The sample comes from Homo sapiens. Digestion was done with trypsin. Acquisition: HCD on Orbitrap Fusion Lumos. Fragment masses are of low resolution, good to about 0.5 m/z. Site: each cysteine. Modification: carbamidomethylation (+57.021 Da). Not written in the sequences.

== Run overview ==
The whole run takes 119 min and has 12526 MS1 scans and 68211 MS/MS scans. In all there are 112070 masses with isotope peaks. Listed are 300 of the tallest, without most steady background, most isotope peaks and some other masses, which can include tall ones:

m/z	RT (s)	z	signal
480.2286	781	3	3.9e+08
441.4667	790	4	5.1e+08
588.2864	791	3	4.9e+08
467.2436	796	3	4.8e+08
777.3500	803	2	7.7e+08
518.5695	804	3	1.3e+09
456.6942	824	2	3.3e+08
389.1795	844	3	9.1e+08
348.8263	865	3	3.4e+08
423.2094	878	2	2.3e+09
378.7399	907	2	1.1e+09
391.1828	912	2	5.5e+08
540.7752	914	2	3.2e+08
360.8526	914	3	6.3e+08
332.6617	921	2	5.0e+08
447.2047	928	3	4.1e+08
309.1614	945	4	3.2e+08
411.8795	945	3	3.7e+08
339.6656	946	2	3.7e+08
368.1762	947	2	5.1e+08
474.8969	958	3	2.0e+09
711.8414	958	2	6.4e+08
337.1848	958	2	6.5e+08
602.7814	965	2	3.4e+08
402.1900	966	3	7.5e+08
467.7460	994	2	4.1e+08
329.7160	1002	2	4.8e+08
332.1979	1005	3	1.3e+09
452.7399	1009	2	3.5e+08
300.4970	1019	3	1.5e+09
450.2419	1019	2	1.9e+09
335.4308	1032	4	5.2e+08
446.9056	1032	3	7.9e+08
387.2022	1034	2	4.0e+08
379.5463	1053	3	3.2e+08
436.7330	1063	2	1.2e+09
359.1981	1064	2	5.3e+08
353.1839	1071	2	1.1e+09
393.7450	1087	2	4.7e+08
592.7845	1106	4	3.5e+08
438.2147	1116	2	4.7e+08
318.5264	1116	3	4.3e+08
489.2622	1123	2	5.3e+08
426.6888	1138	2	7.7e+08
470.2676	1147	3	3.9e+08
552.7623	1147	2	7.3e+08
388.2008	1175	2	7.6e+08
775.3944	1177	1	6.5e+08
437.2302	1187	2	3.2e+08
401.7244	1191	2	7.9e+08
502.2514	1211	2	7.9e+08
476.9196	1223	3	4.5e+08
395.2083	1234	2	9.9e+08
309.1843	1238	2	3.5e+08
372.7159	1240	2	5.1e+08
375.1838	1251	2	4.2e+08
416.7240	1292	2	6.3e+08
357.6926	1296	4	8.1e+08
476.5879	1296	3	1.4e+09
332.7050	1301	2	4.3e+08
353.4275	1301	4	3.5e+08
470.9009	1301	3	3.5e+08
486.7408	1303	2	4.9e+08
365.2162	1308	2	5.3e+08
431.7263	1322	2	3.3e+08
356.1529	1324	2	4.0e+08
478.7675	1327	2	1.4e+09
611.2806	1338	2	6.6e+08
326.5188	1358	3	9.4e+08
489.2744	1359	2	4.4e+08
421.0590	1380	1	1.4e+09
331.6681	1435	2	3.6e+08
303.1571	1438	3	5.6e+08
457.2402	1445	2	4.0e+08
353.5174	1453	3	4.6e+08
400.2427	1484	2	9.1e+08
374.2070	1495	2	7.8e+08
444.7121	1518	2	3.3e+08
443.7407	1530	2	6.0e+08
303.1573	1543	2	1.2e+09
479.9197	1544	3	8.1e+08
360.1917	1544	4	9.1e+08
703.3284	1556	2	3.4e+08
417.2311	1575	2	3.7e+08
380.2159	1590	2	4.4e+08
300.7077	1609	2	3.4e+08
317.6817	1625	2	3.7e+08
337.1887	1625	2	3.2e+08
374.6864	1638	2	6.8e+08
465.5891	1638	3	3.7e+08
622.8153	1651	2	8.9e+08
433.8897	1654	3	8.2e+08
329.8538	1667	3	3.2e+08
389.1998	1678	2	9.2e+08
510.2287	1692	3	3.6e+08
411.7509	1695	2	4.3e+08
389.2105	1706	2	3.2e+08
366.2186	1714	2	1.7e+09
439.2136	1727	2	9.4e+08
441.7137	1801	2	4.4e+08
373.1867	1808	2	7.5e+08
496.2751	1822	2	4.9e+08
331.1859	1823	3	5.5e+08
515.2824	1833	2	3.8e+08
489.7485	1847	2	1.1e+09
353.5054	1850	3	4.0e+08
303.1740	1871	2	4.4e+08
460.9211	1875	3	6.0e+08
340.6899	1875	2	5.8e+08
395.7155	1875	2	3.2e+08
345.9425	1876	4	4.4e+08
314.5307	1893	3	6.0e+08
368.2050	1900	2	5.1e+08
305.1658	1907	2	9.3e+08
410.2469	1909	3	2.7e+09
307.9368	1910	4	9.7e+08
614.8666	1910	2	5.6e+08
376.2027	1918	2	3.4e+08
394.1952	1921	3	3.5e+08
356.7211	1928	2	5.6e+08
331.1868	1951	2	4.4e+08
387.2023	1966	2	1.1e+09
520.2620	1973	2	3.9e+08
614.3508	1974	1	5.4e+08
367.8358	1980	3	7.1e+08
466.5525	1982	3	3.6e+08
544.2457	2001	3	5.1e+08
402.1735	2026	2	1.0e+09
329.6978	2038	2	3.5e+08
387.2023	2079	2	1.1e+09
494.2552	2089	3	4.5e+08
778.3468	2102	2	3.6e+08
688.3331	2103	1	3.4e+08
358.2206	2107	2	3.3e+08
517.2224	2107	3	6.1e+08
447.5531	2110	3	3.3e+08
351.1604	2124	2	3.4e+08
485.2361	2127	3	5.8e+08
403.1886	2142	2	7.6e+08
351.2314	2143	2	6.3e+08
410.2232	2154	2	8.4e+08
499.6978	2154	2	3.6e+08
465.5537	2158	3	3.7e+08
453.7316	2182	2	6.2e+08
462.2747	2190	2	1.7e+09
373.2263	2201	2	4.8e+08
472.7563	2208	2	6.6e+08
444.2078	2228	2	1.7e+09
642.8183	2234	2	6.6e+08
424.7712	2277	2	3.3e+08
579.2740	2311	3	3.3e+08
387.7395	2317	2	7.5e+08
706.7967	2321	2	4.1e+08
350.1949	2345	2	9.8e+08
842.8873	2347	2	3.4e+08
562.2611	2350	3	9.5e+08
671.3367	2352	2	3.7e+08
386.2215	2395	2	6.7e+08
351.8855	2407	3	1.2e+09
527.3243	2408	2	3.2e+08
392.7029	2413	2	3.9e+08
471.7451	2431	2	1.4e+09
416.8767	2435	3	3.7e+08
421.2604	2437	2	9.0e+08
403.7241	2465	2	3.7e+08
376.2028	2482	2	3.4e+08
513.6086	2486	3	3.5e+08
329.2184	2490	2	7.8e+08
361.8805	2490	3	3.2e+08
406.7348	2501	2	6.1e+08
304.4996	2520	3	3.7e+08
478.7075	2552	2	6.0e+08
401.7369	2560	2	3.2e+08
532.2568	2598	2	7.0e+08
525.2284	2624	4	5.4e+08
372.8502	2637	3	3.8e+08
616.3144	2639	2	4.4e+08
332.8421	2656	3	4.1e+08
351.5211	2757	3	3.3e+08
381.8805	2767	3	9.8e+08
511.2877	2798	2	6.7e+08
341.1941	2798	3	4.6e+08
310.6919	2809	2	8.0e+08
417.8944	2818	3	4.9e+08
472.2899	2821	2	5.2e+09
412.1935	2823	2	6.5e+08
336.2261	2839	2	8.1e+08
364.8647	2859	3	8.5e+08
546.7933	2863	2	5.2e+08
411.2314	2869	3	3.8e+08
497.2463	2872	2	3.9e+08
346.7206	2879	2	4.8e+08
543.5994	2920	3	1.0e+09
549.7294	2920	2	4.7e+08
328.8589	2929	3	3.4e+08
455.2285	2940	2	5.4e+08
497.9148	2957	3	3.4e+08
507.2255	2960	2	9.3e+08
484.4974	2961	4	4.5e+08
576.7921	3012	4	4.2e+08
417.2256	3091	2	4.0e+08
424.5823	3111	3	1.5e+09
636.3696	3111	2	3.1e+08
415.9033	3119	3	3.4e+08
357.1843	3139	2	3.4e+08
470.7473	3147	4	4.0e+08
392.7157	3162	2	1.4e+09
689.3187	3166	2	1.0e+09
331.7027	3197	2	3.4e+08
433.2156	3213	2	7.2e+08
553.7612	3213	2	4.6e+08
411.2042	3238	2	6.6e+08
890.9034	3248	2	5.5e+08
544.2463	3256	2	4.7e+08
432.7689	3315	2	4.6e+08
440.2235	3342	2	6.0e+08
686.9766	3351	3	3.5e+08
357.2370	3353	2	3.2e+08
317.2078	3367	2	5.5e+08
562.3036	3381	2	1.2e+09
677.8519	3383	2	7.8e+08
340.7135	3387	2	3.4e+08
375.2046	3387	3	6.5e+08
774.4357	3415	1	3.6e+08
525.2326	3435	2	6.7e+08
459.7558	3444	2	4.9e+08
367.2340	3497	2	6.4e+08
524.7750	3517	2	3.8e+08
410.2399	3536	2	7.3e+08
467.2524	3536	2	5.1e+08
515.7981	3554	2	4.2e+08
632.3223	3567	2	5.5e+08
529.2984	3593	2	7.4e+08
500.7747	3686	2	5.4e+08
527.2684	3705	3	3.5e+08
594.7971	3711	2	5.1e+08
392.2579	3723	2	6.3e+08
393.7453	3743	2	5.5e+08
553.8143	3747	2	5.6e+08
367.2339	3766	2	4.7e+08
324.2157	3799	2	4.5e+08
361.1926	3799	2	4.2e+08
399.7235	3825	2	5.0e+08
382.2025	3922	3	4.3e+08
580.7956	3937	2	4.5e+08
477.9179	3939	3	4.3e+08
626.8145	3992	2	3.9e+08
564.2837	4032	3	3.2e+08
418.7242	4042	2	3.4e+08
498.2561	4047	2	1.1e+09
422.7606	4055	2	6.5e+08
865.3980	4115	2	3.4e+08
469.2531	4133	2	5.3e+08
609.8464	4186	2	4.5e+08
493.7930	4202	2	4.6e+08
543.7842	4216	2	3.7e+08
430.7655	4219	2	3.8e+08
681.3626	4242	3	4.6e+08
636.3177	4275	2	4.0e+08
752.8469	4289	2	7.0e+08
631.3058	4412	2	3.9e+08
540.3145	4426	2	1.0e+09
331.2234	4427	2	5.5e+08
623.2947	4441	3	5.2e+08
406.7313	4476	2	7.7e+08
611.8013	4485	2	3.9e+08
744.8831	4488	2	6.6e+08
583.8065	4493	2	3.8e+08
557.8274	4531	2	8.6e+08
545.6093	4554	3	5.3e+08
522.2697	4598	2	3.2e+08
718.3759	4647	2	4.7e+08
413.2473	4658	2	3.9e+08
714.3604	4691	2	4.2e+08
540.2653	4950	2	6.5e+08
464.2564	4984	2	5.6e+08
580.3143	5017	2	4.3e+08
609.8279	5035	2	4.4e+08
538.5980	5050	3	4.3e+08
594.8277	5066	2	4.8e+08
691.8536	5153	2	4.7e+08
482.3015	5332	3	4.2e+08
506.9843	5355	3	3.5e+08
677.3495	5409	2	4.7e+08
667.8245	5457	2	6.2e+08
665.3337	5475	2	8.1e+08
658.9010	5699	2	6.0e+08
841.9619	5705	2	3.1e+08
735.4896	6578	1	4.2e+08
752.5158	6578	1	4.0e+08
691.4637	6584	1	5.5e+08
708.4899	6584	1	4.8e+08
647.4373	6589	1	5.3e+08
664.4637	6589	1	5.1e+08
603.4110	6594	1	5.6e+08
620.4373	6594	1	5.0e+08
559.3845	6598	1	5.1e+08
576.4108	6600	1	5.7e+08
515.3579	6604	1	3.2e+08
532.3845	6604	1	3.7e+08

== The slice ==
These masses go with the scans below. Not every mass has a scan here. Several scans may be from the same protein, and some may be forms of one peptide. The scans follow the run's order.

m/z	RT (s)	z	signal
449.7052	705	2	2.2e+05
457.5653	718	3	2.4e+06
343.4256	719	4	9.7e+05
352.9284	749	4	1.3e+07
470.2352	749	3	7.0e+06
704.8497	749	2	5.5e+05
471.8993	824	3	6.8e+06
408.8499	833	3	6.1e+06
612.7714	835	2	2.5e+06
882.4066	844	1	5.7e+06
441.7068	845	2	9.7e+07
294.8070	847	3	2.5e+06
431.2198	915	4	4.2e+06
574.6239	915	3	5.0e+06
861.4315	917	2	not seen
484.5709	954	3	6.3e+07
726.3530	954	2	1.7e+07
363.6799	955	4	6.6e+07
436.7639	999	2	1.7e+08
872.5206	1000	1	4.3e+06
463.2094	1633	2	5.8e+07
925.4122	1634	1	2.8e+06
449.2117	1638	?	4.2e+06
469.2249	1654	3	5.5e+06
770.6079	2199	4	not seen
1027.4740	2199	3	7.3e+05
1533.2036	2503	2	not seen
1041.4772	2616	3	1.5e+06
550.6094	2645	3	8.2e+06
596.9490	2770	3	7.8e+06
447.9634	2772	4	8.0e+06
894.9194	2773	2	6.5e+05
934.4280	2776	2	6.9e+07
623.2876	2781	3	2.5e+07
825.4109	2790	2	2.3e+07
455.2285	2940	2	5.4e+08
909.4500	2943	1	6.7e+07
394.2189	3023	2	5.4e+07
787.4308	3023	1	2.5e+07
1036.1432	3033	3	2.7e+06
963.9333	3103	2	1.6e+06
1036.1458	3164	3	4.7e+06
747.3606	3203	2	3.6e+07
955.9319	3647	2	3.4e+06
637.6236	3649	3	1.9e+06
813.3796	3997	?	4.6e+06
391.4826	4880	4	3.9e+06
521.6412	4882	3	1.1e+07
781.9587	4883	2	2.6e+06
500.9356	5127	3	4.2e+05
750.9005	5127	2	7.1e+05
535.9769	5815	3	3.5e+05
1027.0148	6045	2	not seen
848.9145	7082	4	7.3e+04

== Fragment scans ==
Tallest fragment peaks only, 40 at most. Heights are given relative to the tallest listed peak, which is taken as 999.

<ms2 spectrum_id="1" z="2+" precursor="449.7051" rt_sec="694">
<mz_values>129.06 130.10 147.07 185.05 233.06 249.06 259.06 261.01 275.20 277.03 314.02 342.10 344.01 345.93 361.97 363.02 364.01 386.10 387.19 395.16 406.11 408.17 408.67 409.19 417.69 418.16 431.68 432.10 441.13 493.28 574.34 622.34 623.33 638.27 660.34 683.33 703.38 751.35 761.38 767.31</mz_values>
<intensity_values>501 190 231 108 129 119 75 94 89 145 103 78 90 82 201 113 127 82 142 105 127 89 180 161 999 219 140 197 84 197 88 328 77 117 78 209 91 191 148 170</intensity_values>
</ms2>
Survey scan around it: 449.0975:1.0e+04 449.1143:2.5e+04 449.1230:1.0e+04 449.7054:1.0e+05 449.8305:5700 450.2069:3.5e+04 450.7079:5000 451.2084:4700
Proposed peptide: M(ox)EESMKK
Conf.: 0.99
Source protein: Heterogeneous nuclear ribonucleoprotein M (HNRNPM, P52272)
Interpreted peaks: 129.06 = y1-H2O, 147.07 = y1, 249.06 = a2, 259.06 = b2-H2O, 275.20 = y2, 277.03 = b2, 406.11 = b3, 493.28 = y4, 622.34 = y5, 623.33 = y5 iso1, 751.35 = y6

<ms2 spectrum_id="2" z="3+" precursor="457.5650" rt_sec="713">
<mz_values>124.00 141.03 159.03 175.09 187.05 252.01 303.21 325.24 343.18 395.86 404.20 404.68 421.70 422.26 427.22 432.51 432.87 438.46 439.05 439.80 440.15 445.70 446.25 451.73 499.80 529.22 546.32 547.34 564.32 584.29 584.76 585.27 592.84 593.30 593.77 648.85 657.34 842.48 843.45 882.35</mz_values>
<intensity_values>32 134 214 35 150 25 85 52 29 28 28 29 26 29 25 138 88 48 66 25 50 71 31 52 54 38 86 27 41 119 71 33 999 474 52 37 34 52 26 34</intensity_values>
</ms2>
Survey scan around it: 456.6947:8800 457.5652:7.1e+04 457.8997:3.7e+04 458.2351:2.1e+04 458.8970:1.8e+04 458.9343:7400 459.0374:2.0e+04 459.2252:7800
Proposed peptide: GEGERPAQNEKR
Conf.: 0.99
Source protein: Heterogeneous nuclear ribonucleoprotein M (HNRNPM, P52272)
Interpreted peaks: 159.03 = a2, 175.09 = y1, 187.05 = b2, 303.21 = y2, 404.20 = b8-H2O²⁺, 421.70 = y7²⁺, 432.87 = y11-H2O³⁺ or y11-NH3³⁺, 499.80 = y8²⁺, 546.32 = y4, 547.34 = y4 iso1, 564.32 = y9²⁺, 584.29 = y10-NH3²⁺ or y10-H2O²⁺, 592.84 = y10²⁺, 842.48 = y7, 843.45 = y7 iso1

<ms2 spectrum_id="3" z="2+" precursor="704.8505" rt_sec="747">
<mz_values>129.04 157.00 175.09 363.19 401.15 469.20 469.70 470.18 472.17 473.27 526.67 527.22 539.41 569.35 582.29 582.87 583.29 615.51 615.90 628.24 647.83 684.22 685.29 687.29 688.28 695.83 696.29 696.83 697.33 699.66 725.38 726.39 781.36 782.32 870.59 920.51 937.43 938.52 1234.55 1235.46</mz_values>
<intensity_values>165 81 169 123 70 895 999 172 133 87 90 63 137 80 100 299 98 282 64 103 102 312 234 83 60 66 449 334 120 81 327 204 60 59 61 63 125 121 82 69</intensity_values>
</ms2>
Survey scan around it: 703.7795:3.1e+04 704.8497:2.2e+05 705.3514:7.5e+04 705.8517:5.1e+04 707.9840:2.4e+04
Proposed peptide: VKEDPDGEHARR
Conf.: 0.99
Source protein: Heterogeneous nuclear ribonucleoprotein M (HNRNPM, P52272)
Interpreted peaks: 157.00 = y1-H2O, 175.09 = y1, 363.19 = y6²⁺, 469.70 = y8²⁺, 472.17 = b4, 526.67 = y9²⁺, 539.41 = y4, 569.35 = b5, 582.29 = y10-H2O²⁺, 684.22 = b6, 696.29 = precursor-H2O²⁺, 696.83 = precursor-NH3²⁺, 725.38 = y6, 920.51 = y8-NH3, 937.43 = y8, 1234.55 = b11, 1235.46 = b11 iso1

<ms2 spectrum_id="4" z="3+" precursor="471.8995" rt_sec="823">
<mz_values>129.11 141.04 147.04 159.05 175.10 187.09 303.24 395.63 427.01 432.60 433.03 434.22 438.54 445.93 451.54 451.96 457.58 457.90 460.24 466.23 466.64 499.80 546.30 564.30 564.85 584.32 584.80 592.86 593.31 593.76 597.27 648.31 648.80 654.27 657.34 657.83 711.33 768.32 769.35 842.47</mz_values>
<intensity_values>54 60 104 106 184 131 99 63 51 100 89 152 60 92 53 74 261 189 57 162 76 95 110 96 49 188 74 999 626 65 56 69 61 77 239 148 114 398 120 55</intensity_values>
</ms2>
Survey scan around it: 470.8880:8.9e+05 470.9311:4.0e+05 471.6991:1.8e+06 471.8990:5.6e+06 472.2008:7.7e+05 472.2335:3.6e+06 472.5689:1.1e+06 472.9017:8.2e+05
Compared with scan 2, this peptide measures about 43.00 Da heavier. Recurring here: scan 2's y1, y2, y4, y7, y8²⁺, y9²⁺ and y10²⁺.
Proposed peptide: (carb)-GEGERPAQNEKR
Conf.: 0.80
Source protein: Heterogeneous nuclear ribonucleoprotein M (HNRNPM, P52272), if the peptide is right
Interpreted peaks: 175.10 = y1, 303.24 = y2, 395.63 = y10³⁺, 466.23 = precursor-H2O³⁺, 499.80 = y8²⁺, 546.30 = y4, 564.30 = y9²⁺, 592.86 = y10²⁺, 648.31 = y11-H2O²⁺, 657.83 = y11²⁺, 842.47 = y7

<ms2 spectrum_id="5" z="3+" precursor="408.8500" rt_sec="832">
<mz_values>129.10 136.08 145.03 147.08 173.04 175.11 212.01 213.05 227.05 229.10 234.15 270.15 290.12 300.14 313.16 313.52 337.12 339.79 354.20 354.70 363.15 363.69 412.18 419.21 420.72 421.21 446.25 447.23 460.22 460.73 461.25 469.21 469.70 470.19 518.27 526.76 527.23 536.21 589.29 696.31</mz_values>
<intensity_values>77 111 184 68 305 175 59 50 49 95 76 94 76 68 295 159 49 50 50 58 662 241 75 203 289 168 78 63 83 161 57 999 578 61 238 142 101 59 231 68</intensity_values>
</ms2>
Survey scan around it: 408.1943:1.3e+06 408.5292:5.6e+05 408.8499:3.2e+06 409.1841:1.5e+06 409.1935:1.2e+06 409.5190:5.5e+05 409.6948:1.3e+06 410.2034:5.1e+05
Against scan 3, this peptide measures about 184.16 Da lighter. The peaks in common include scan 3's y1, y6²⁺, y8²⁺ and y9²⁺.
Proposed peptide: (carb)-EDPDGEHARR
Conf.: 0.85
Source protein: Heterogeneous nuclear ribonucleoprotein M (HNRNPM, P52272)
Interpreted peaks: 145.03 = a1, 173.04 = b1, 175.11 = y1, 313.52 = y8³⁺, 363.15 = y6²⁺, 420.72 = y7²⁺, 460.22 = y8-H2O²⁺, 469.21 = y8²⁺, 526.76 = y9²⁺

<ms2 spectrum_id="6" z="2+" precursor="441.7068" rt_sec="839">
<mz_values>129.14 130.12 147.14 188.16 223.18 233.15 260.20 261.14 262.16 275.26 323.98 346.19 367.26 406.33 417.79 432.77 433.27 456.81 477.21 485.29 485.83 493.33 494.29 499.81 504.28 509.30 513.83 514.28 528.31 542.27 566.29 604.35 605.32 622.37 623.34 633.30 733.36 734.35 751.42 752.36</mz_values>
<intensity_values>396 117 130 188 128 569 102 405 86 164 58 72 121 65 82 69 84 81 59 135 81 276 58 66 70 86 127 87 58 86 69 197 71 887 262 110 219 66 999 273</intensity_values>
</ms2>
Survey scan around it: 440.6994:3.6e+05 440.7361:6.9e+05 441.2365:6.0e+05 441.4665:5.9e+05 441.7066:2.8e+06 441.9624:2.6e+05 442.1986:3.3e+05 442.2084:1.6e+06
Against scan 1, the neutral mass is about 16.00 Da lighter. The peaks in common include scan 1's y1, y2, y4, y5 and y6. Moved by the same mass: that scan's b2 to 261.14.
Proposed peptide: MEESMKK
Conf.: 0.99
Source protein: Heterogeneous nuclear ribonucleoprotein M (HNRNPM, P52272)
Interpreted peaks: 129.14 = y1-H2O, 147.14 = y1, 233.15 = a2, 261.14 = b2, 275.26 = y2, 406.33 = y3, 432.77 = precursor-H2O²⁺, 477.21 = b4, 493.33 = y4, 494.29 = y4 iso1, 604.35 = y5-H2O, 622.37 = y5, 623.34 = y5 iso1, 733.36 = y6-H2O, 751.42 = y6, 752.36 = y6 iso1

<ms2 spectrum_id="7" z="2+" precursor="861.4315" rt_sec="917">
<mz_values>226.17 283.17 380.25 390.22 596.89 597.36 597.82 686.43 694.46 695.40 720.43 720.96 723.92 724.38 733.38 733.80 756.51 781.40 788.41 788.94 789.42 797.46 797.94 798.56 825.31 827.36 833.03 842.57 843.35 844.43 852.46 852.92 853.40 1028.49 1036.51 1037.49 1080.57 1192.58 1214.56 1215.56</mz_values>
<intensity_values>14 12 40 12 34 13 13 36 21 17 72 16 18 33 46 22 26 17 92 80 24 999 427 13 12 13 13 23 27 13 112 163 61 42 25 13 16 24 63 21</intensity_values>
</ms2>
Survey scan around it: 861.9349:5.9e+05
Proposed peptide: GAPGPKGEGERPAQNEK
Conf.: 0.99
Source protein: Heterogeneous nuclear ribonucleoprotein M (HNRNPM, P52272)
Interpreted peaks: 380.25 = b5, 390.22 = y3, 686.43 = y6, 694.46 = b8, 720.43 = y13²⁺, 733.38 = b9-H2O, 788.41 = b16²⁺ or y15-H2O²⁺, 797.46 = y15²⁺, 842.57 = y7, 852.46 = precursor-H2O²⁺, 1028.49 = y9, 1036.51 = b11, 1037.49 = b11 iso1, 1214.56 = y11, 1215.56 = y11 iso1

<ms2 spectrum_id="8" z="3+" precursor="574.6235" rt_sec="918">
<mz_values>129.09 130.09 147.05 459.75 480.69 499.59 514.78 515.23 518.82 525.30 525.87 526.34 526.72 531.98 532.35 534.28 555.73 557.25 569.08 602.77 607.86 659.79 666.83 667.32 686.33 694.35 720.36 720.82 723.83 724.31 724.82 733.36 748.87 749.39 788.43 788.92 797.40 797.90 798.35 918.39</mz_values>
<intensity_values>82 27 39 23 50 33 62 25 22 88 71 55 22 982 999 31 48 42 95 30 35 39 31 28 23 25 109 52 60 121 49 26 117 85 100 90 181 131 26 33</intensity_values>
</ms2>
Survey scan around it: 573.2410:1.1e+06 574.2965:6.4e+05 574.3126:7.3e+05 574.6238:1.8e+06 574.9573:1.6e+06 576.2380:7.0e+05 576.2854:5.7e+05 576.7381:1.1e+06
Same neutral mass as scan 7, in a different charge state and at about the same time. The peaks in common include that scan's b8, y6, y13²⁺ and y15²⁺.
Proposed peptide: GAPGPKGEGERPAQNEK
Conf.: 0.99
Source protein: Heterogeneous nuclear ribonucleoprotein M (HNRNPM, P52272)
Interpreted peaks: 129.09 = b2, 147.05 = y1, 514.78 = y9²⁺, 518.82 = b11²⁺, 532.35 = y15³⁺, 602.77 = b13²⁺, 607.86 = y11²⁺, 666.83 = b14²⁺, 686.33 = y6, 694.35 = b8, 720.36 = y13²⁺, 724.31 = b15²⁺, 733.36 = b9-H2O, 748.87 = y14²⁺, 788.43 = b16²⁺ or y15-H2O²⁺, 797.40 = y15²⁺

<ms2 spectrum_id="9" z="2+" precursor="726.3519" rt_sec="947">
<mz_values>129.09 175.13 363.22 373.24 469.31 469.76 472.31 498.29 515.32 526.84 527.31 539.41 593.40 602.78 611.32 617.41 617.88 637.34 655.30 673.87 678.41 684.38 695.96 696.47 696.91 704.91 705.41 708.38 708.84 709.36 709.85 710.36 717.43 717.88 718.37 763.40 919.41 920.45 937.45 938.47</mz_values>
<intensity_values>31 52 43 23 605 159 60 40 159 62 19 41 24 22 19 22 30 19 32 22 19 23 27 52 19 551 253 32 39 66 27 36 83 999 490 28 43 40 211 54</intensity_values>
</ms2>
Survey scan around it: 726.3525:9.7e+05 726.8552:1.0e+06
Compared with scan 3, the neutral mass is about 43.00 Da heavier. The peaks in common include that scan's y1, y4, y6²⁺, y8, y8²⁺ and y9²⁺. Shifted by that mass: scan 3's b4 to 515.32.
Proposed peptide: (carb)-VKEDPDGEHARR
Conf.: 0.85
Source protein: Heterogeneous nuclear ribonucleoprotein M (HNRNPM, P52272)
Interpreted peaks: 175.13 = y1, 363.22 = y6²⁺, 469.31 = y8²⁺, 498.29 = b4-NH3, 515.32 = b4, 526.84 = y9²⁺, 539.41 = y4, 655.30 = y11²⁺, 708.38 = y6-NH3, 709.36 = b6-H2O, 717.43 = precursor-H2O²⁺, 919.41 = y8-H2O, 937.45 = y8, 938.47 = y8 iso1

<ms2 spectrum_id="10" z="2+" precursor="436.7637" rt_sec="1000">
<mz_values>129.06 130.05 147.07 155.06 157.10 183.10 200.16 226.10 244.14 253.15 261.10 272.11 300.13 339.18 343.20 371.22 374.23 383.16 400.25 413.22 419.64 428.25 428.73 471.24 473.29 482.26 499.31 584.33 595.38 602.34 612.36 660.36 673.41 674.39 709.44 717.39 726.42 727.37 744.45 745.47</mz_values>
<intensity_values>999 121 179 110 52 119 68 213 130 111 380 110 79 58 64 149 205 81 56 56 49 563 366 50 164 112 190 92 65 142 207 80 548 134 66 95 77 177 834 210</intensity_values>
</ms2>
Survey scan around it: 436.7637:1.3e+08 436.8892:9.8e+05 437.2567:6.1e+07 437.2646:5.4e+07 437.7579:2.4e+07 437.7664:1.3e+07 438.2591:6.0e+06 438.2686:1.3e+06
Proposed peptide: KAAEVLNK
Conf.: 0.99
Source protein: Heterogeneous nuclear ribonucleoprotein M (HNRNPM, P52272)
Interpreted peaks: 129.06 = y1-H2O, 147.07 = y1, 183.10 = b2-NH3, 200.16 = b2, 244.14 = y2-NH3, 253.15 = b3-H2O, 261.10 = y2, 374.23 = y3, 383.16 = b4-NH3, 400.25 = b4, 428.73 = precursor-NH3²⁺, 471.24 = a5, 473.29 = y4, 482.26 = b5-NH3, 499.31 = b5, 584.33 = y5-H2O or a6, 595.38 = b6-NH3, 602.34 = y5, 612.36 = b6, 673.41 = y6, 674.39 = y6 iso1, 709.44 = b7-NH3, 727.37 = y7-NH3, 744.45 = y7, 745.47 = y7 iso1

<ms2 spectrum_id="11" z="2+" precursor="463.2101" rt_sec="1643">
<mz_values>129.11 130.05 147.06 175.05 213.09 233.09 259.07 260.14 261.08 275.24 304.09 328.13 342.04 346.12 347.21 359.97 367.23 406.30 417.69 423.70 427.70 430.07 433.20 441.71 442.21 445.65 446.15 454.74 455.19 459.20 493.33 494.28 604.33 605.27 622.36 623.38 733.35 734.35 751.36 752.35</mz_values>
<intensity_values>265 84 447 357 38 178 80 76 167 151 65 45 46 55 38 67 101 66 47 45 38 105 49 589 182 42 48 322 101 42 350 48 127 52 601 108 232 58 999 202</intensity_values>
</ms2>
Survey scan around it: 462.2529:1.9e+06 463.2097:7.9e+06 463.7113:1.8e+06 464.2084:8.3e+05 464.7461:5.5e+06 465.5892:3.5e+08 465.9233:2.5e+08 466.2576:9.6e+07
Compared with scan 6, this peptide measures about 43.01 Da heavier. Recurring here: scan 6's y2, y3, y4, y5 and y6. Shifted by that mass: that scan's b2 to 304.09.
Proposed peptide: (carb)-MEESMKK
Conf.: 0.90
Source protein: Heterogeneous nuclear ribonucleoprotein M (HNRNPM, P52272)
Interpreted peaks: 129.11 = y1-H2O, 147.06 = a1 or y1, 175.05 = b1, 275.24 = y2, 304.09 = b2, 367.23 = y6-H2O²⁺, 406.30 = y3, 433.20 = b3, 455.19 = precursor-NH3²⁺, 493.33 = y4, 494.28 = y4 iso1, 604.33 = y5-H2O, 622.36 = y5, 623.38 = y5 iso1, 733.35 = y6-H2O, 751.36 = y6, 752.35 = y6 iso1

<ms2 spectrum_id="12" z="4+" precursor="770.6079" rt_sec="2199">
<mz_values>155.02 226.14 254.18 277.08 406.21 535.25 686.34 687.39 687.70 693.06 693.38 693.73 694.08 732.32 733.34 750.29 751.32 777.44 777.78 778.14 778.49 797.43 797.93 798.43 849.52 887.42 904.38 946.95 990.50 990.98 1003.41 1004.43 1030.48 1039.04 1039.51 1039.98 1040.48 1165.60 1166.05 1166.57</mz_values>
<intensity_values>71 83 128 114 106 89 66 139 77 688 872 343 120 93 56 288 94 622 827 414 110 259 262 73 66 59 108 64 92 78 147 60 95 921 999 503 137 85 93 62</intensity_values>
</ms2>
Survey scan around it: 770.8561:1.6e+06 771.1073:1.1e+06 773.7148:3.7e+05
Proposed peptide: M(ox)EEESGAPGVPSGNGAPGPKGEGERPAQNEK
Conf.: 0.90
Source protein: Heterogeneous nuclear ribonucleoprotein M (HNRNPM, P52272)
Interpreted peaks: 277.08 = b2, 406.21 = b3, 535.25 = b4, 686.34 = y6, 693.38 = y21³⁺, 732.32 = b7-H2O, 733.34 = b7-H2O iso1, 750.29 = b7, 751.32 = b7 iso1, 777.78 = y24³⁺, 797.43 = y15²⁺, 887.42 = b9-NH3, 904.38 = b9, 946.95 = y19²⁺, 990.50 = y20²⁺, 1003.41 = b10, 1004.43 = b10 iso1, 1030.48 = y21-NH3²⁺ or y21-H2O²⁺, 1039.04 = y21²⁺, 1166.05 = y24²⁺

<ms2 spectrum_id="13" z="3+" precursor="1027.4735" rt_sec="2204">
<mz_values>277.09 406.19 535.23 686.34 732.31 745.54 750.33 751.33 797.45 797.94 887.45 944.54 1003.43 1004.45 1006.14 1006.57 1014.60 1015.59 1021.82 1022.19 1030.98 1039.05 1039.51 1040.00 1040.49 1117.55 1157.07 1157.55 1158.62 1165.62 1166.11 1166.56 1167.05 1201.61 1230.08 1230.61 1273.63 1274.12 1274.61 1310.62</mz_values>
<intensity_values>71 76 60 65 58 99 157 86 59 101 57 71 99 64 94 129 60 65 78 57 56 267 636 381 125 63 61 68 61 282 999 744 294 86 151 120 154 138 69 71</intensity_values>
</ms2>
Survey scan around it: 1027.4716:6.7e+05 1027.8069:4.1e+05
Proposed peptide: M(ox)EEESGAPGVPSGN(deam)GAPGPKGEGERPAQNEK
Conf.: 0.30
Close rivals: M(ox)EEESGAPGVPSGNGAPGPKGEGERPAQNEK at M+1 - 0.05
Source protein: Heterogeneous nuclear ribonucleoprotein M (HNRNPM, P52272), if the peptide is right
Interpreted peaks for the leading candidate: 277.09 = b2, 406.19 = b3, 535.23 = b4, 686.34 = y6, 732.31 = b7-H2O, 745.54 = y23³⁺, 750.33 = b7, 751.33 = b7 iso1, 797.45 = y15²⁺, 1003.43 = b10, 1004.45 = b10 iso1, 1021.82 = precursor-H2O³⁺, 1039.51 = y21²⁺, 1117.55 = y23²⁺, 1157.07 = y24-H2O²⁺, 1157.55 = y10, 1158.62 = y10 iso1, 1166.11 = y24²⁺, 1201.61 = y25²⁺, 1230.08 = y26²⁺

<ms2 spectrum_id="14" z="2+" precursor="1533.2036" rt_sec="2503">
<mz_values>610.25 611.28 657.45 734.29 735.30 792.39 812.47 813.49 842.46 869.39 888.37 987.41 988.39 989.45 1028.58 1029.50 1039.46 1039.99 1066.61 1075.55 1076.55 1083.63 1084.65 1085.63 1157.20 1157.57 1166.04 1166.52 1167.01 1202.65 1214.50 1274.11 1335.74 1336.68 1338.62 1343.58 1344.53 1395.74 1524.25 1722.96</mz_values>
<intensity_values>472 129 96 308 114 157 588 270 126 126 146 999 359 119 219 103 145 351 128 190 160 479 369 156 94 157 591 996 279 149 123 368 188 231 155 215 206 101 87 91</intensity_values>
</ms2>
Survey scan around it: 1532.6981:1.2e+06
Proposed peptide: MEEESGAPGVPSGN(deam)GAPGPKGEGERPAQNEK at M+1
Conf.: 0.85
Source protein: Heterogeneous nuclear ribonucleoprotein M (HNRNPM, P52272)
Interpreted peaks: 734.29 = b7, 735.30 = b7 iso1, 842.46 = y7, 888.37 = b9, 987.41 = b10, 988.39 = b10 iso1, 1028.58 = y9, 1029.50 = y9 iso1, 1039.99 = y21²⁺, 1066.61 = b11-H2O, 1157.20 = y24-H2O²⁺, 1157.57 = y10, 1166.52 = y24²⁺, 1214.50 = y11, 1274.11 = y27²⁺ or b27²⁺, 1343.58 = b14, 1344.53 = b14 iso1

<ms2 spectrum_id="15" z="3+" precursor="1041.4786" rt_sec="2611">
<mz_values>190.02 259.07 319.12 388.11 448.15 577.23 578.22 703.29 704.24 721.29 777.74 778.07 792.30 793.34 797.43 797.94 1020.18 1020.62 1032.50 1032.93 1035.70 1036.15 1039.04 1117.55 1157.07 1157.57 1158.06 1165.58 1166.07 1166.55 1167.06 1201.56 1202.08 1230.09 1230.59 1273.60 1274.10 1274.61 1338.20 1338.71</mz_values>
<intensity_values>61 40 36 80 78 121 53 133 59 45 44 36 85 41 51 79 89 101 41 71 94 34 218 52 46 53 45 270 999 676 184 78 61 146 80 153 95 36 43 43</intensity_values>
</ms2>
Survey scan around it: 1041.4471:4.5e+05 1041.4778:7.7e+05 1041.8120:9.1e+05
Proposed peptide: (carb)-M(ox)EEESGAPGVPSGNGAPGPKGEGERPAQNEK
Conf.: 0.35
Source protein: Heterogeneous nuclear ribonucleoprotein M (HNRNPM, P52272), if the peptide is right
Interpreted peaks: 259.07 = y2-NH3, 777.74 = y24³⁺, 797.43 = y15²⁺, 1035.70 = precursor-H2O³⁺, 1039.04 = y21²⁺ or b22-H2O²⁺, 1157.57 = y10, 1166.07 = y24²⁺, 1230.09 = y26²⁺, 1230.59 = b12, 1273.60 = y27²⁺

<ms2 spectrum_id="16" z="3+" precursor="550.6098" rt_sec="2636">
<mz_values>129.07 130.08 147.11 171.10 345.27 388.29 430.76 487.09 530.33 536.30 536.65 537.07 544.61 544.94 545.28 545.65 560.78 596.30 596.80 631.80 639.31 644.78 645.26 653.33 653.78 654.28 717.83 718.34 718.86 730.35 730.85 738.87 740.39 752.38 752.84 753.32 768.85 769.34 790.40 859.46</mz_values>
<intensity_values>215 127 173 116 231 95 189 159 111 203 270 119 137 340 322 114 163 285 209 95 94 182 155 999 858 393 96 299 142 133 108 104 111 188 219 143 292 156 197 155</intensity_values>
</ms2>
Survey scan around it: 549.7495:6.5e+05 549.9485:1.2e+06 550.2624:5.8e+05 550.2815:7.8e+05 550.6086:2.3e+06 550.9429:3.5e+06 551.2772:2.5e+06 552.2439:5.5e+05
Proposed peptide: no reliable match

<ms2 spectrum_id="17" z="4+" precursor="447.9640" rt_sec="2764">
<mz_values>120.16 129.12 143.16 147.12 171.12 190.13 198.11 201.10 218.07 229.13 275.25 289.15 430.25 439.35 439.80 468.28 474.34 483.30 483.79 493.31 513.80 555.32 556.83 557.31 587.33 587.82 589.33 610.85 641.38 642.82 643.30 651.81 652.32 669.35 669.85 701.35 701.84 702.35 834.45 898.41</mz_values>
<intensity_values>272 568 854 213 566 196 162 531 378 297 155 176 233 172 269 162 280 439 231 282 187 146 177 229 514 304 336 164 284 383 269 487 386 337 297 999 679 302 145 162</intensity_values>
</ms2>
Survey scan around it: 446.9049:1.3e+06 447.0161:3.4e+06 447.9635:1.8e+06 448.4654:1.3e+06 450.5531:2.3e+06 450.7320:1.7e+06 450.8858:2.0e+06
Against scan 1, the neutral mass is about 890.43 Da heavier. Recurring here: scan 1's y1, y2 and y4.
Proposed peptide: GCAVVEFKM(ox)EESMKK
Conf.: 0.90
Close rivals: GCAVVEFKMEESM(ox)KK - 0.10
Positional isomers that this scan does not fully resolve.
Source protein: Heterogeneous nuclear ribonucleoprotein M (HNRNPM, P52272)
Interpreted peaks for the leading candidate: 120.16 = Imm-F, 129.12 = y1-H2O, 147.12 = y1, 190.13 = a2, 218.07 = b2, 275.25 = y2, 289.15 = b3, 468.28 = y11³⁺, 493.31 = y4, 513.80 = y8²⁺, 587.33 = y9²⁺, 651.81 = y10²⁺, 701.35 = y11²⁺, 898.41 = y7

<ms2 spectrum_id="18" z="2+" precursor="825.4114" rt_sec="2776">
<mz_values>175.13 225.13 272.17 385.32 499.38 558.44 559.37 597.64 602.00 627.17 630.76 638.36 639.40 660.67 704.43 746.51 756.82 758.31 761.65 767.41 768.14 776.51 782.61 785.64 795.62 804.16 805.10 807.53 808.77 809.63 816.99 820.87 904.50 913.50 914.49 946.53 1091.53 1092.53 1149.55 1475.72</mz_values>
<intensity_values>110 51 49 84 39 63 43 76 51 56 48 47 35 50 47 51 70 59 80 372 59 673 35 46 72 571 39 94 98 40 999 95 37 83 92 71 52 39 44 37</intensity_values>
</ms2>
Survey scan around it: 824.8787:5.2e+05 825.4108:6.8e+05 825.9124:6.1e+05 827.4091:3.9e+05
Proposed peptide: (carb)-GGNRFEPYANPTKR
Conf.: 0.35
Source protein: Heterogeneous nuclear ribonucleoprotein M (HNRNPM, P52272), if the peptide is right
Interpreted peaks: 175.13 = y1, 272.17 = b3, 558.44 = b5-NH3, 704.43 = b6, 1149.55 = b10

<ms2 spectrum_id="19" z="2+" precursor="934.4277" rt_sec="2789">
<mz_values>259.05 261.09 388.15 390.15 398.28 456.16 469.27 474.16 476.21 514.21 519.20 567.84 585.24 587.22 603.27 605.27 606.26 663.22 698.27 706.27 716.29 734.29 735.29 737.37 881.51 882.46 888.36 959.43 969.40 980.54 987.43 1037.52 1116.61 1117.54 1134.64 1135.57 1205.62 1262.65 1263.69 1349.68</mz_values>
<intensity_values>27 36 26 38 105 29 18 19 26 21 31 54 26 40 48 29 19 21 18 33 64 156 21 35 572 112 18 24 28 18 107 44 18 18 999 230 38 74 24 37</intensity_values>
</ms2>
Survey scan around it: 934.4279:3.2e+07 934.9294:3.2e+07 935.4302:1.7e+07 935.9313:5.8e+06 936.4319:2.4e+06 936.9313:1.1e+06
Proposed peptide: MEEESGAPGVPSGNGAPGPK
Conf.: 0.99
Source protein: Heterogeneous nuclear ribonucleoprotein M (HNRNPM, P52272)
Interpreted peaks: 261.09 = b2, 390.15 = b3, 398.28 = y4, 469.27 = y5, 519.20 = b4, 567.84 = y13²⁺, 603.27 = y14²⁺, 663.22 = b6, 706.27 = a7, 716.29 = b7-H2O, 734.29 = b7, 735.29 = b7 iso1, 881.51 = y10, 882.46 = y10 iso1, 888.36 = b9, 959.43 = a10, 969.40 = b10-H2O, 980.54 = y11, 987.43 = b10, 1037.52 = y12, 1116.61 = y13-H2O, 1117.54 = y13-NH3, 1134.64 = y13, 1135.57 = y13 iso1, 1205.62 = y14, 1262.65 = y15, 1263.69 = y15 iso1, 1349.68 = y16

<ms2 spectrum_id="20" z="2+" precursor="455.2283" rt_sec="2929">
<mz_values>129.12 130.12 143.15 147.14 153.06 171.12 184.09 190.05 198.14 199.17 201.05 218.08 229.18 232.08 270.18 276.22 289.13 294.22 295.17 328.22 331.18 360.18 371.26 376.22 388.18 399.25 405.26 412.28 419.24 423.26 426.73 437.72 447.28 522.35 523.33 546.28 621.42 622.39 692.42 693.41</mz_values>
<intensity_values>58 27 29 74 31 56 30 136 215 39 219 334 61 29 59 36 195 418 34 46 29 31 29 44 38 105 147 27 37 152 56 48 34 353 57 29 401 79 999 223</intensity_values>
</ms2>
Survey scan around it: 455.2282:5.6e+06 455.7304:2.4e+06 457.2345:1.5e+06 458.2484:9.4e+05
Compared with scan 17, this peptide measures about 879.38 Da lighter. Recurring here: that scan's b2, b3 and y1.
Proposed peptide: GCAVVEFK
Conf.: 0.99
Source protein: Heterogeneous nuclear ribonucleoprotein M (HNRNPM, P52272)
Interpreted peaks: 129.12 = y1-H2O, 147.14 = y1, 190.05 = a2, 201.05 = b2-NH3, 218.08 = b2, 276.22 = y2-H2O, 289.13 = b3, 294.22 = y2, 360.18 = a4, 388.18 = b4, 405.26 = y3-H2O, 423.26 = y3, 426.73 = y7²⁺, 522.35 = y4, 523.33 = y4 iso1, 621.42 = y5, 622.39 = y5 iso1, 692.42 = y6, 693.41 = y6 iso1

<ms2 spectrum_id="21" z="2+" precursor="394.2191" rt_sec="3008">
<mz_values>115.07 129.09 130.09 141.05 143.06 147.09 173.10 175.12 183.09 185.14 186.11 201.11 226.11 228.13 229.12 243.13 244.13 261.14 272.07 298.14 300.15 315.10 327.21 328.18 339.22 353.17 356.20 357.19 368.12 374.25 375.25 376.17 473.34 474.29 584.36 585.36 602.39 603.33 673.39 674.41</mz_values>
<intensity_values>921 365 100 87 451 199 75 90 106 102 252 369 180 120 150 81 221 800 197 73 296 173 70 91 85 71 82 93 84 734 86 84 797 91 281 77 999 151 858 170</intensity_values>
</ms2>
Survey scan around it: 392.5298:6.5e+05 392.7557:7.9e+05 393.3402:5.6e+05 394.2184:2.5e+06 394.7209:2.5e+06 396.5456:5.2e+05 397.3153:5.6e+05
Relative to scan 10, the neutral mass is about 85.09 Da lighter. Shared peaks include that scan's y1, y2, y3, y4, y5 and y6. Moved by the same mass: that scan's b2 to 115.07 (b1 here), b4 to 315.10 (b3 here).
Proposed peptide: (carb)-AAEVLNK
Conf.: 0.85
Source protein: Heterogeneous nuclear ribonucleoprotein M (HNRNPM, P52272)
Interpreted peaks: 115.07 = b1, 129.09 = y1-H2O, 147.09 = y1, 186.11 = b2, 243.13 = y2-H2O, 244.13 = y2-NH3, 261.14 = y2, 298.14 = b3-NH3, 315.10 = b3, 356.20 = y3-H2O, 357.19 = y3-NH3, 374.25 = y3, 375.25 = y3 iso1, 473.34 = y4, 474.29 = y4 iso1, 584.36 = y5-H2O, 602.39 = y5, 603.33 = y5 iso1, 673.39 = y6, 674.41 = y6 iso1

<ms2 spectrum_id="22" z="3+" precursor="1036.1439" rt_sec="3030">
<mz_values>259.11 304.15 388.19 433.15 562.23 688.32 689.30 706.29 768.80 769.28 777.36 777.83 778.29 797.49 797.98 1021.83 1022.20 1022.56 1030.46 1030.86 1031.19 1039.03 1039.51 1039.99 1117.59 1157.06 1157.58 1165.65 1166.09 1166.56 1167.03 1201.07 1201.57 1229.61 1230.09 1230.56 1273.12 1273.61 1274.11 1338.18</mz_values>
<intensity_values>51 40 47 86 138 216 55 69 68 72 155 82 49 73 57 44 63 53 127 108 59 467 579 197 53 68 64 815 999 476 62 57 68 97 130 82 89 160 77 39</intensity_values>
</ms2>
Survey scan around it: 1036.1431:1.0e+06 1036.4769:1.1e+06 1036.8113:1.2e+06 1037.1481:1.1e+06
Proposed peptide: (carb)-MEEESGAPGVPSGNGAPGPKGEGERPAQNEK
Conf.: 0.35
Source protein: Heterogeneous nuclear ribonucleoprotein M (HNRNPM, P52272), if the peptide is right
Interpreted peaks: 259.11 = y2-NH3, 304.15 = b2, 433.15 = b3, 562.23 = b4, 688.32 = b6-H2O, 689.30 = b6-H2O iso1, 706.29 = b6, 777.36 = b7, 777.83 = y24³⁺, 1030.46 = b10, 1039.51 = y21²⁺, 1157.58 = y10, 1165.65 = y24²⁺, 1201.07 = y25²⁺, 1230.09 = y26²⁺, 1273.61 = y27²⁺

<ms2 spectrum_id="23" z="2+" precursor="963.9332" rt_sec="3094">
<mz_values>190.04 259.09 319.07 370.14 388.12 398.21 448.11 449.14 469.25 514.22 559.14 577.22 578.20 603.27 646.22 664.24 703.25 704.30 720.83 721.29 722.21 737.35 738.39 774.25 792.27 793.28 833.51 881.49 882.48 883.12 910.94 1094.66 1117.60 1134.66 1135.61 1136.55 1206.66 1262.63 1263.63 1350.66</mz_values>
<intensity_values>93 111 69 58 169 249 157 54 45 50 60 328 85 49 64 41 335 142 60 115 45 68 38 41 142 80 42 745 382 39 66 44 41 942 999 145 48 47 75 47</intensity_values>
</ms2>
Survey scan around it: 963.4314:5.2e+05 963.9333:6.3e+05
Proposed peptide: (carb)-M(ox)EEESGAPGVPSGNGAPGPK
Conf.: 0.35
Source protein: Heterogeneous nuclear ribonucleoprotein M (HNRNPM, P52272), if the peptide is right
Interpreted peaks: 398.21 = y4, 449.14 = b3, 469.25 = y5, 578.20 = b4, 603.27 = y14²⁺, 722.21 = b6, 793.28 = b7, 881.49 = y10, 882.48 = y10 iso1, 1117.60 = y13-NH3, 1134.66 = y13, 1262.63 = y15

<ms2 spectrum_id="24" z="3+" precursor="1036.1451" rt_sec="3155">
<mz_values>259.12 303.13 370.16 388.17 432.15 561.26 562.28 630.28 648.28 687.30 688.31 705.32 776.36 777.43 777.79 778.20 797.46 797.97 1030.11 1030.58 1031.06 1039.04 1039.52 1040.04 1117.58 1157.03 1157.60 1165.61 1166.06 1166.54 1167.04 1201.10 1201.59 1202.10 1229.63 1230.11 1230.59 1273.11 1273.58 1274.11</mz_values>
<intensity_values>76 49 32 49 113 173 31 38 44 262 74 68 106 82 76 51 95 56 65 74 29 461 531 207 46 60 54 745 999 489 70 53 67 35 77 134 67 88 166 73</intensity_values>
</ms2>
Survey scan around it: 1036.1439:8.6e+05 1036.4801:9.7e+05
Proposed peptide: unassigned

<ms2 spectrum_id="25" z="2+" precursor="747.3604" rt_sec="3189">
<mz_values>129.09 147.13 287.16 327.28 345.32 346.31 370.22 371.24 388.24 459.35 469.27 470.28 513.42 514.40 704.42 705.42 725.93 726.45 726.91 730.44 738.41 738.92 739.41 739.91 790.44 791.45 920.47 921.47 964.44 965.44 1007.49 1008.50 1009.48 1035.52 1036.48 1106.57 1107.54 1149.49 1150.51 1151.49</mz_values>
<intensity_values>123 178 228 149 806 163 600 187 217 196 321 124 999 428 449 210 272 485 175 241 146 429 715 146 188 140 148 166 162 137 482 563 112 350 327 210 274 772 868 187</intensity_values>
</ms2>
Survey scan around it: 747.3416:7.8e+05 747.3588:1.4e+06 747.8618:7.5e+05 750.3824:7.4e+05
Proposed peptide: no peptide assigned

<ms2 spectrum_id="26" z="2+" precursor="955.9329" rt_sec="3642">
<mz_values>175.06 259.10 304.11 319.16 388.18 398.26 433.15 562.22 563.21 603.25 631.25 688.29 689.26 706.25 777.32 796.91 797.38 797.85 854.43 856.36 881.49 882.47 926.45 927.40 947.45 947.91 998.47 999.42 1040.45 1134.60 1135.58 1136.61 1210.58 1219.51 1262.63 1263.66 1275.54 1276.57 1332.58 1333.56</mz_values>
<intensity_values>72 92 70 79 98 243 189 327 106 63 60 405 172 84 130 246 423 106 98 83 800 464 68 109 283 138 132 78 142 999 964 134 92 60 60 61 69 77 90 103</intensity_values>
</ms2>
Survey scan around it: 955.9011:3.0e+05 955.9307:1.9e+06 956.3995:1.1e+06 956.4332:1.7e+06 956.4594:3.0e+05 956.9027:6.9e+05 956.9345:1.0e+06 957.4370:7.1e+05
Proposed peptide: (carb)-MEEESGAPGVPSGNGAPGPK
Conf.: 0.40
Source protein: Heterogeneous nuclear ribonucleoprotein M (HNRNPM, P52272), if the peptide is right
Interpreted peaks: 175.06 = b1, 304.11 = b2, 398.26 = y4, 433.15 = b3, 562.22 = b4, 563.21 = b4 iso1, 603.25 = y14²⁺, 631.25 = b5-H2O, 688.29 = b6-H2O, 689.26 = b6-H2O iso1, 706.25 = b6, 777.32 = b7, 856.36 = b8-H2O, 881.49 = y10, 882.47 = y10 iso1, 947.91 = precursor-NH3²⁺, 1134.60 = y13, 1262.63 = y15

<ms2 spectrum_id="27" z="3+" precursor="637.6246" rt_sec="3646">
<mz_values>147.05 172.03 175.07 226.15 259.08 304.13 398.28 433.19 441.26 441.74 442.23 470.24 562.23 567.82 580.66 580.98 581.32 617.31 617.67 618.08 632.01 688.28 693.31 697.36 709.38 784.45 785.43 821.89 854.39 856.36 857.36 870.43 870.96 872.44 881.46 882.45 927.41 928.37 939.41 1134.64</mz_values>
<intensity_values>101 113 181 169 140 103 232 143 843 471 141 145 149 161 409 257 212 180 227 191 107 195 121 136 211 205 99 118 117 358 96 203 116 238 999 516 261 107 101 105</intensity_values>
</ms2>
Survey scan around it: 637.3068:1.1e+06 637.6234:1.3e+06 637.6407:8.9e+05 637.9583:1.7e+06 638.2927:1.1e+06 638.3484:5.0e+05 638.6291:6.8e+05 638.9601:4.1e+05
Against scan 19, this peptide measures about 43.01 Da heavier. The peaks in common include that scan's y4, y10, y13 and y13²⁺. Moved by the same mass: scan 19's b2 to 304.13, b3 to 433.19, b4 to 562.23.
Proposed peptide: (carb)-MEEESGAPGVPSGNGAPGPK
Conf.: 0.90
Source protein: Heterogeneous nuclear ribonucleoprotein M (HNRNPM, P52272)
Interpreted peaks: 147.05 = y1 or a1, 175.07 = b1, 226.15 = y2-H2O, 304.13 = b2, 398.28 = y4, 433.19 = b3, 441.26 = y10²⁺, 562.23 = b4, 567.82 = y13²⁺, 688.28 = b6-H2O, 693.31 = b14²⁺, 697.36 = y8, 784.45 = y9, 785.43 = y9 iso1, 856.36 = b8-H2O, 857.36 = b8-H2O iso1, 881.46 = y10, 882.45 = y10 iso1, 1134.64 = y13

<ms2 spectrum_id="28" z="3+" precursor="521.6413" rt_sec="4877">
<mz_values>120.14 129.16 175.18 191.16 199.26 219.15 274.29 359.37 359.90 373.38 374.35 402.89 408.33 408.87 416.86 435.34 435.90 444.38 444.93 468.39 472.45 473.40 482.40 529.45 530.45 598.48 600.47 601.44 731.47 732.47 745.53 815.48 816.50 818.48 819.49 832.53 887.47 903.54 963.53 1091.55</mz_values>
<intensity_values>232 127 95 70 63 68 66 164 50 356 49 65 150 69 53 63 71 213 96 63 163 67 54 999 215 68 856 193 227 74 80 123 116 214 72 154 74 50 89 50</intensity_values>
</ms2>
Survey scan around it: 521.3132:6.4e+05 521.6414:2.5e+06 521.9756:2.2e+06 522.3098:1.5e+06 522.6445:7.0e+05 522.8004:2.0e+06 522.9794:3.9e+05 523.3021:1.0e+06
Proposed peptide: KLKEVFSMAGVVVR
Conf.: 0.99
Source protein: Heterogeneous nuclear ribonucleoprotein M (HNRNPM, P52272)
Interpreted peaks: 120.14 = Imm-F, 175.18 = y1, 274.29 = y2, 373.38 = y3, 374.35 = y3 iso1, 416.86 = b7²⁺, 472.45 = y4, 473.40 = y4 iso1, 529.45 = y5, 530.45 = y5 iso1, 598.48 = b5, 600.47 = y6, 601.44 = y6 iso1, 731.47 = y7, 732.47 = y7 iso1, 745.53 = b6, 815.48 = b7-NH3, 818.48 = y8, 819.49 = y8 iso1, 832.53 = b7, 963.53 = b8, 1091.55 = b10

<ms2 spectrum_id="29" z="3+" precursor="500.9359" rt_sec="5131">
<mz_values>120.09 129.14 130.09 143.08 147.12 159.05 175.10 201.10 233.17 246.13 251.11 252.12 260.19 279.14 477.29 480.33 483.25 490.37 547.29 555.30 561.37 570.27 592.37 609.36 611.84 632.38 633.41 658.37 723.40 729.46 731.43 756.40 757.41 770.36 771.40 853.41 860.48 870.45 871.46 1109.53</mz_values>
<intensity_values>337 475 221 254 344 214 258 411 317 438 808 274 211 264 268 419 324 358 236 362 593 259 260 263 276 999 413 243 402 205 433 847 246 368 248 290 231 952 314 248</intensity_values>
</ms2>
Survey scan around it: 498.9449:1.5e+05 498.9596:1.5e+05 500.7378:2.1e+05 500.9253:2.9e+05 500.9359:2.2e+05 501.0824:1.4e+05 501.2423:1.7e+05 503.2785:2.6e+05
Proposed peptide: AAGVEAAAEVAATEIK
Conf.: 0.99
Source protein: Heterogeneous nuclear ribonucleoprotein M (HNRNPM, P52272)
Interpreted peaks: 129.14 = y1-H2O, 143.08 = b2, 147.12 = y1, 260.19 = y2, 490.37 = y4, 561.37 = y5, 570.27 = b7, 632.38 = y6, 633.41 = y6 iso1, 731.43 = y7, 770.36 = b9, 860.48 = y8

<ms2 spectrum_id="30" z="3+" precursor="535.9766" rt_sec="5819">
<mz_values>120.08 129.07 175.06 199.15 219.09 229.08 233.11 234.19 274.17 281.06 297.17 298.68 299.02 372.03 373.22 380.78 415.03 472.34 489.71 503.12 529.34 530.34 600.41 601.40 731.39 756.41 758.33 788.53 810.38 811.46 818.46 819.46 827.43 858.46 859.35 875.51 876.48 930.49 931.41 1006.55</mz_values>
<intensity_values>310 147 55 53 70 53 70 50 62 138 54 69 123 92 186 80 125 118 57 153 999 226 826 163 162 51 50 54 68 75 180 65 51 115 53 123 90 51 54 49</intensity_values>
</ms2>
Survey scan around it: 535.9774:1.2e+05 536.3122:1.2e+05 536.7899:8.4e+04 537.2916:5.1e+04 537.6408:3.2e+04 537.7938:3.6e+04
Against scan 28, the neutral mass is about 43.01 Da heavier. The peaks in common include scan 28's y1, y2, y3, y4, y5, y6, y7 and y8. Moved by the same mass: that scan's b6 to 788.53, b7 to 875.51, b8 to 1006.55.
Proposed peptide: KLK(carb)EVFSMAGVVVR
Conf.: 0.80
Close rivals: K(carb)LKEVFSMAGVVVR - 0.05
Positional isomers that this scan does not fully resolve.
Source protein: Heterogeneous nuclear ribonucleoprotein M (HNRNPM, P52272)
Interpreted peaks for the leading candidate: 120.08 = Imm-F, 175.06 = y1, 274.17 = y2, 373.22 = y3, 472.34 = y4, 529.34 = y5, 530.34 = y5 iso1, 600.41 = y6, 601.40 = y6 iso1, 731.39 = y7, 788.53 = b6, 818.46 = y8, 819.46 = y8 iso1, 858.46 = b7-NH3, 859.35 = b7-NH3 iso1, 875.51 = b7, 1006.55 = b8

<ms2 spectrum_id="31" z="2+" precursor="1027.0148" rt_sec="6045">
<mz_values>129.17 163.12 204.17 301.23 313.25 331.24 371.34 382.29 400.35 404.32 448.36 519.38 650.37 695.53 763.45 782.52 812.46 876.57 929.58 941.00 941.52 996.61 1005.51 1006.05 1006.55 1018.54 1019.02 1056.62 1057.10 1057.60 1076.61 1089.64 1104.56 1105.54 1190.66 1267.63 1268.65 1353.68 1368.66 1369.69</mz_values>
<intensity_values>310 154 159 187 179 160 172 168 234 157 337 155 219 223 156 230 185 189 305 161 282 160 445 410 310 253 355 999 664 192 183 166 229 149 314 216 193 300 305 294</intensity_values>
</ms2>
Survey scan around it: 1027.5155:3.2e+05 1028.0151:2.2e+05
Proposed peptide: (carb)-EKVGEVTYVELLMDAEGK
Conf.: 0.50
Close rivals: EK(carb)VGEVTYVELLMDAEGK - 0.40
Positional isomers that this scan does not fully resolve.
Source protein: Heterogeneous nuclear ribonucleoprotein M (HNRNPM, P52272)
Interpreted peaks for the leading candidate: 129.17 = y1-H2O, 204.17 = y2, 301.23 = b2, 382.29 = b3-H2O, 400.35 = b3, 404.32 = y4, 519.38 = y5, 650.37 = y6, 763.45 = y7, 876.57 = y8, 941.00 = y17²⁺, 1005.51 = y9, 1104.56 = y10, 1105.54 = y10 iso1, 1267.63 = y11, 1268.65 = y11 iso1, 1368.66 = y12, 1369.69 = y12 iso1

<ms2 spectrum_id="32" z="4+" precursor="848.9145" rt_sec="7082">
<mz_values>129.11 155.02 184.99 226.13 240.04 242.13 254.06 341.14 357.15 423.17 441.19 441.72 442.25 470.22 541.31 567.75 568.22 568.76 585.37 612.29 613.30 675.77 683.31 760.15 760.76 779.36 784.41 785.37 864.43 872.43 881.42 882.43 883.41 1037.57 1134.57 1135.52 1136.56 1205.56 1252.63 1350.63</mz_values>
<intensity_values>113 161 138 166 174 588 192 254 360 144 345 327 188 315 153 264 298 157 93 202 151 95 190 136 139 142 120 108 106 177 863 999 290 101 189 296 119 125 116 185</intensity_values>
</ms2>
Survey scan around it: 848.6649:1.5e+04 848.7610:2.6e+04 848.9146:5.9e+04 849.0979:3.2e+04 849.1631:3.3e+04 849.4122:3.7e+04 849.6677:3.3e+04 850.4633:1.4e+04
Proposed peptide: none found

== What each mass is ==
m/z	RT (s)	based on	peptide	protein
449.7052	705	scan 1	M(ox)EESMKK	HNRNPM
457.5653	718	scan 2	GEGERPAQNEKR	HNRNPM
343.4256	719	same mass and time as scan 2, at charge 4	GEGERPAQNEKR	HNRNPM
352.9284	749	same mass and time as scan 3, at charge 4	VKEDPDGEHARR	HNRNPM
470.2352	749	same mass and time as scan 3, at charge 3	VKEDPDGEHARR	HNRNPM
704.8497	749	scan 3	VKEDPDGEHARR	HNRNPM
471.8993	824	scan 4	(carb)-GEGERPAQNEKR (uncertain)	HNRNPM, if the peptide is right
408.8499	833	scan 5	(carb)-EDPDGEHARR	HNRNPM
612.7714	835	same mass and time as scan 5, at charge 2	(carb)-EDPDGEHARR	HNRNPM
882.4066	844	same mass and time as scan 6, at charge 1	MEESMKK	HNRNPM
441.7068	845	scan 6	MEESMKK	HNRNPM
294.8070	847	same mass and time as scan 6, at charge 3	MEESMKK	HNRNPM
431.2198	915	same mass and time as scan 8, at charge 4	GAPGPKGEGERPAQNEK	HNRNPM
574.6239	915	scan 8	GAPGPKGEGERPAQNEK	HNRNPM
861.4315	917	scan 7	GAPGPKGEGERPAQNEK	HNRNPM
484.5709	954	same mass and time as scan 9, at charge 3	(carb)-VKEDPDGEHARR	HNRNPM
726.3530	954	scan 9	(carb)-VKEDPDGEHARR	HNRNPM
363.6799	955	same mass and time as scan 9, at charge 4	(carb)-VKEDPDGEHARR	HNRNPM
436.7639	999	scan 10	KAAEVLNK	HNRNPM
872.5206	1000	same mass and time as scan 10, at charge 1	KAAEVLNK	HNRNPM
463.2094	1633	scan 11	(carb)-MEESMKK	HNRNPM
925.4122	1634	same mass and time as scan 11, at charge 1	(carb)-MEESMKK	HNRNPM
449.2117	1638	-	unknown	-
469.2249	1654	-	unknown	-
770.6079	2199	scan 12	M(ox)EEESGAPGVPSGNGAPGPKGEGERPAQNEK	HNRNPM
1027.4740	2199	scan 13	M(ox)EEESGAPGVPSGN(deam)GAPGPKGEGERPAQNEK (only a guess)	HNRNPM, if the peptide is right
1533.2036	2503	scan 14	MEEESGAPGVPSGN(deam)GAPGPKGEGERPAQNEK at M+1	HNRNPM
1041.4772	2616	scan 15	(carb)-M(ox)EEESGAPGVPSGNGAPGPKGEGERPAQNEK (only a guess)	HNRNPM, if the peptide is right
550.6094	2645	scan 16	unknown	-
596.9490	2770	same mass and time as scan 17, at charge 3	GCAVVEFKM(ox)EESMKK (site uncertain)	HNRNPM
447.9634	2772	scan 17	GCAVVEFKM(ox)EESMKK (site uncertain)	HNRNPM
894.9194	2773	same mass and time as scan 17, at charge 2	GCAVVEFKM(ox)EESMKK (site uncertain)	HNRNPM
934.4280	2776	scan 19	MEEESGAPGVPSGNGAPGPK	HNRNPM
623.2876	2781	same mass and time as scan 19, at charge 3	MEEESGAPGVPSGNGAPGPK	HNRNPM
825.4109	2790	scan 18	(carb)-GGNRFEPYANPTKR (only a guess)	HNRNPM, if the peptide is right
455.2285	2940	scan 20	GCAVVEFK	HNRNPM
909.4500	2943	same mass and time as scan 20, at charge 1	GCAVVEFK	HNRNPM
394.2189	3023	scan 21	(carb)-AAEVLNK	HNRNPM
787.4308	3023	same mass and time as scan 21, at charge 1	(carb)-AAEVLNK	HNRNPM
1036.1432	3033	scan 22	(carb)-MEEESGAPGVPSGNGAPGPKGEGERPAQNEK (only a guess)	HNRNPM, if the peptide is right
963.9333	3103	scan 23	(carb)-M(ox)EEESGAPGVPSGNGAPGPK (only a guess)	HNRNPM, if the peptide is right
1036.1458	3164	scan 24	unknown	-
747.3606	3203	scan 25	unknown	-
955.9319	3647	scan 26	(carb)-MEEESGAPGVPSGNGAPGPK (only a guess)	HNRNPM, if the peptide is right
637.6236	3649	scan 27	(carb)-MEEESGAPGVPSGNGAPGPK	HNRNPM
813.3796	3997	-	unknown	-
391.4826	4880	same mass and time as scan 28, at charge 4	KLKEVFSMAGVVVR	HNRNPM
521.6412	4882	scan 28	KLKEVFSMAGVVVR	HNRNPM
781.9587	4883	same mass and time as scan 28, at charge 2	KLKEVFSMAGVVVR	HNRNPM
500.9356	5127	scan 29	AAGVEAAAEVAATEIK	HNRNPM
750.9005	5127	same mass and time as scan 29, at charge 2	AAGVEAAAEVAATEIK	HNRNPM
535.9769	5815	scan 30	KLK(carb)EVFSMAGVVVR (site uncertain)	HNRNPM
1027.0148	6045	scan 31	(carb)-EKVGEVTYVELLMDAEGK (site uncertain)	HNRNPM
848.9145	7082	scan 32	unknown	-

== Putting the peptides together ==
- Scans 1, 2, 3, 5, 6, 7, 8, 9, 10, 11, 12, 14, 17, 19, 20, 21, 27, 28, 29, 30 and 31: 14 peptides of Heterogeneous nuclear ribonucleoprotein M (HNRNPM, P52272). These scans cover residues 2-49, 93-110, 113-134, 144-155 and 219-232 of its 730 residues. Scans 4, 13, 15, 18, 22, 23 and 26 may belong here too.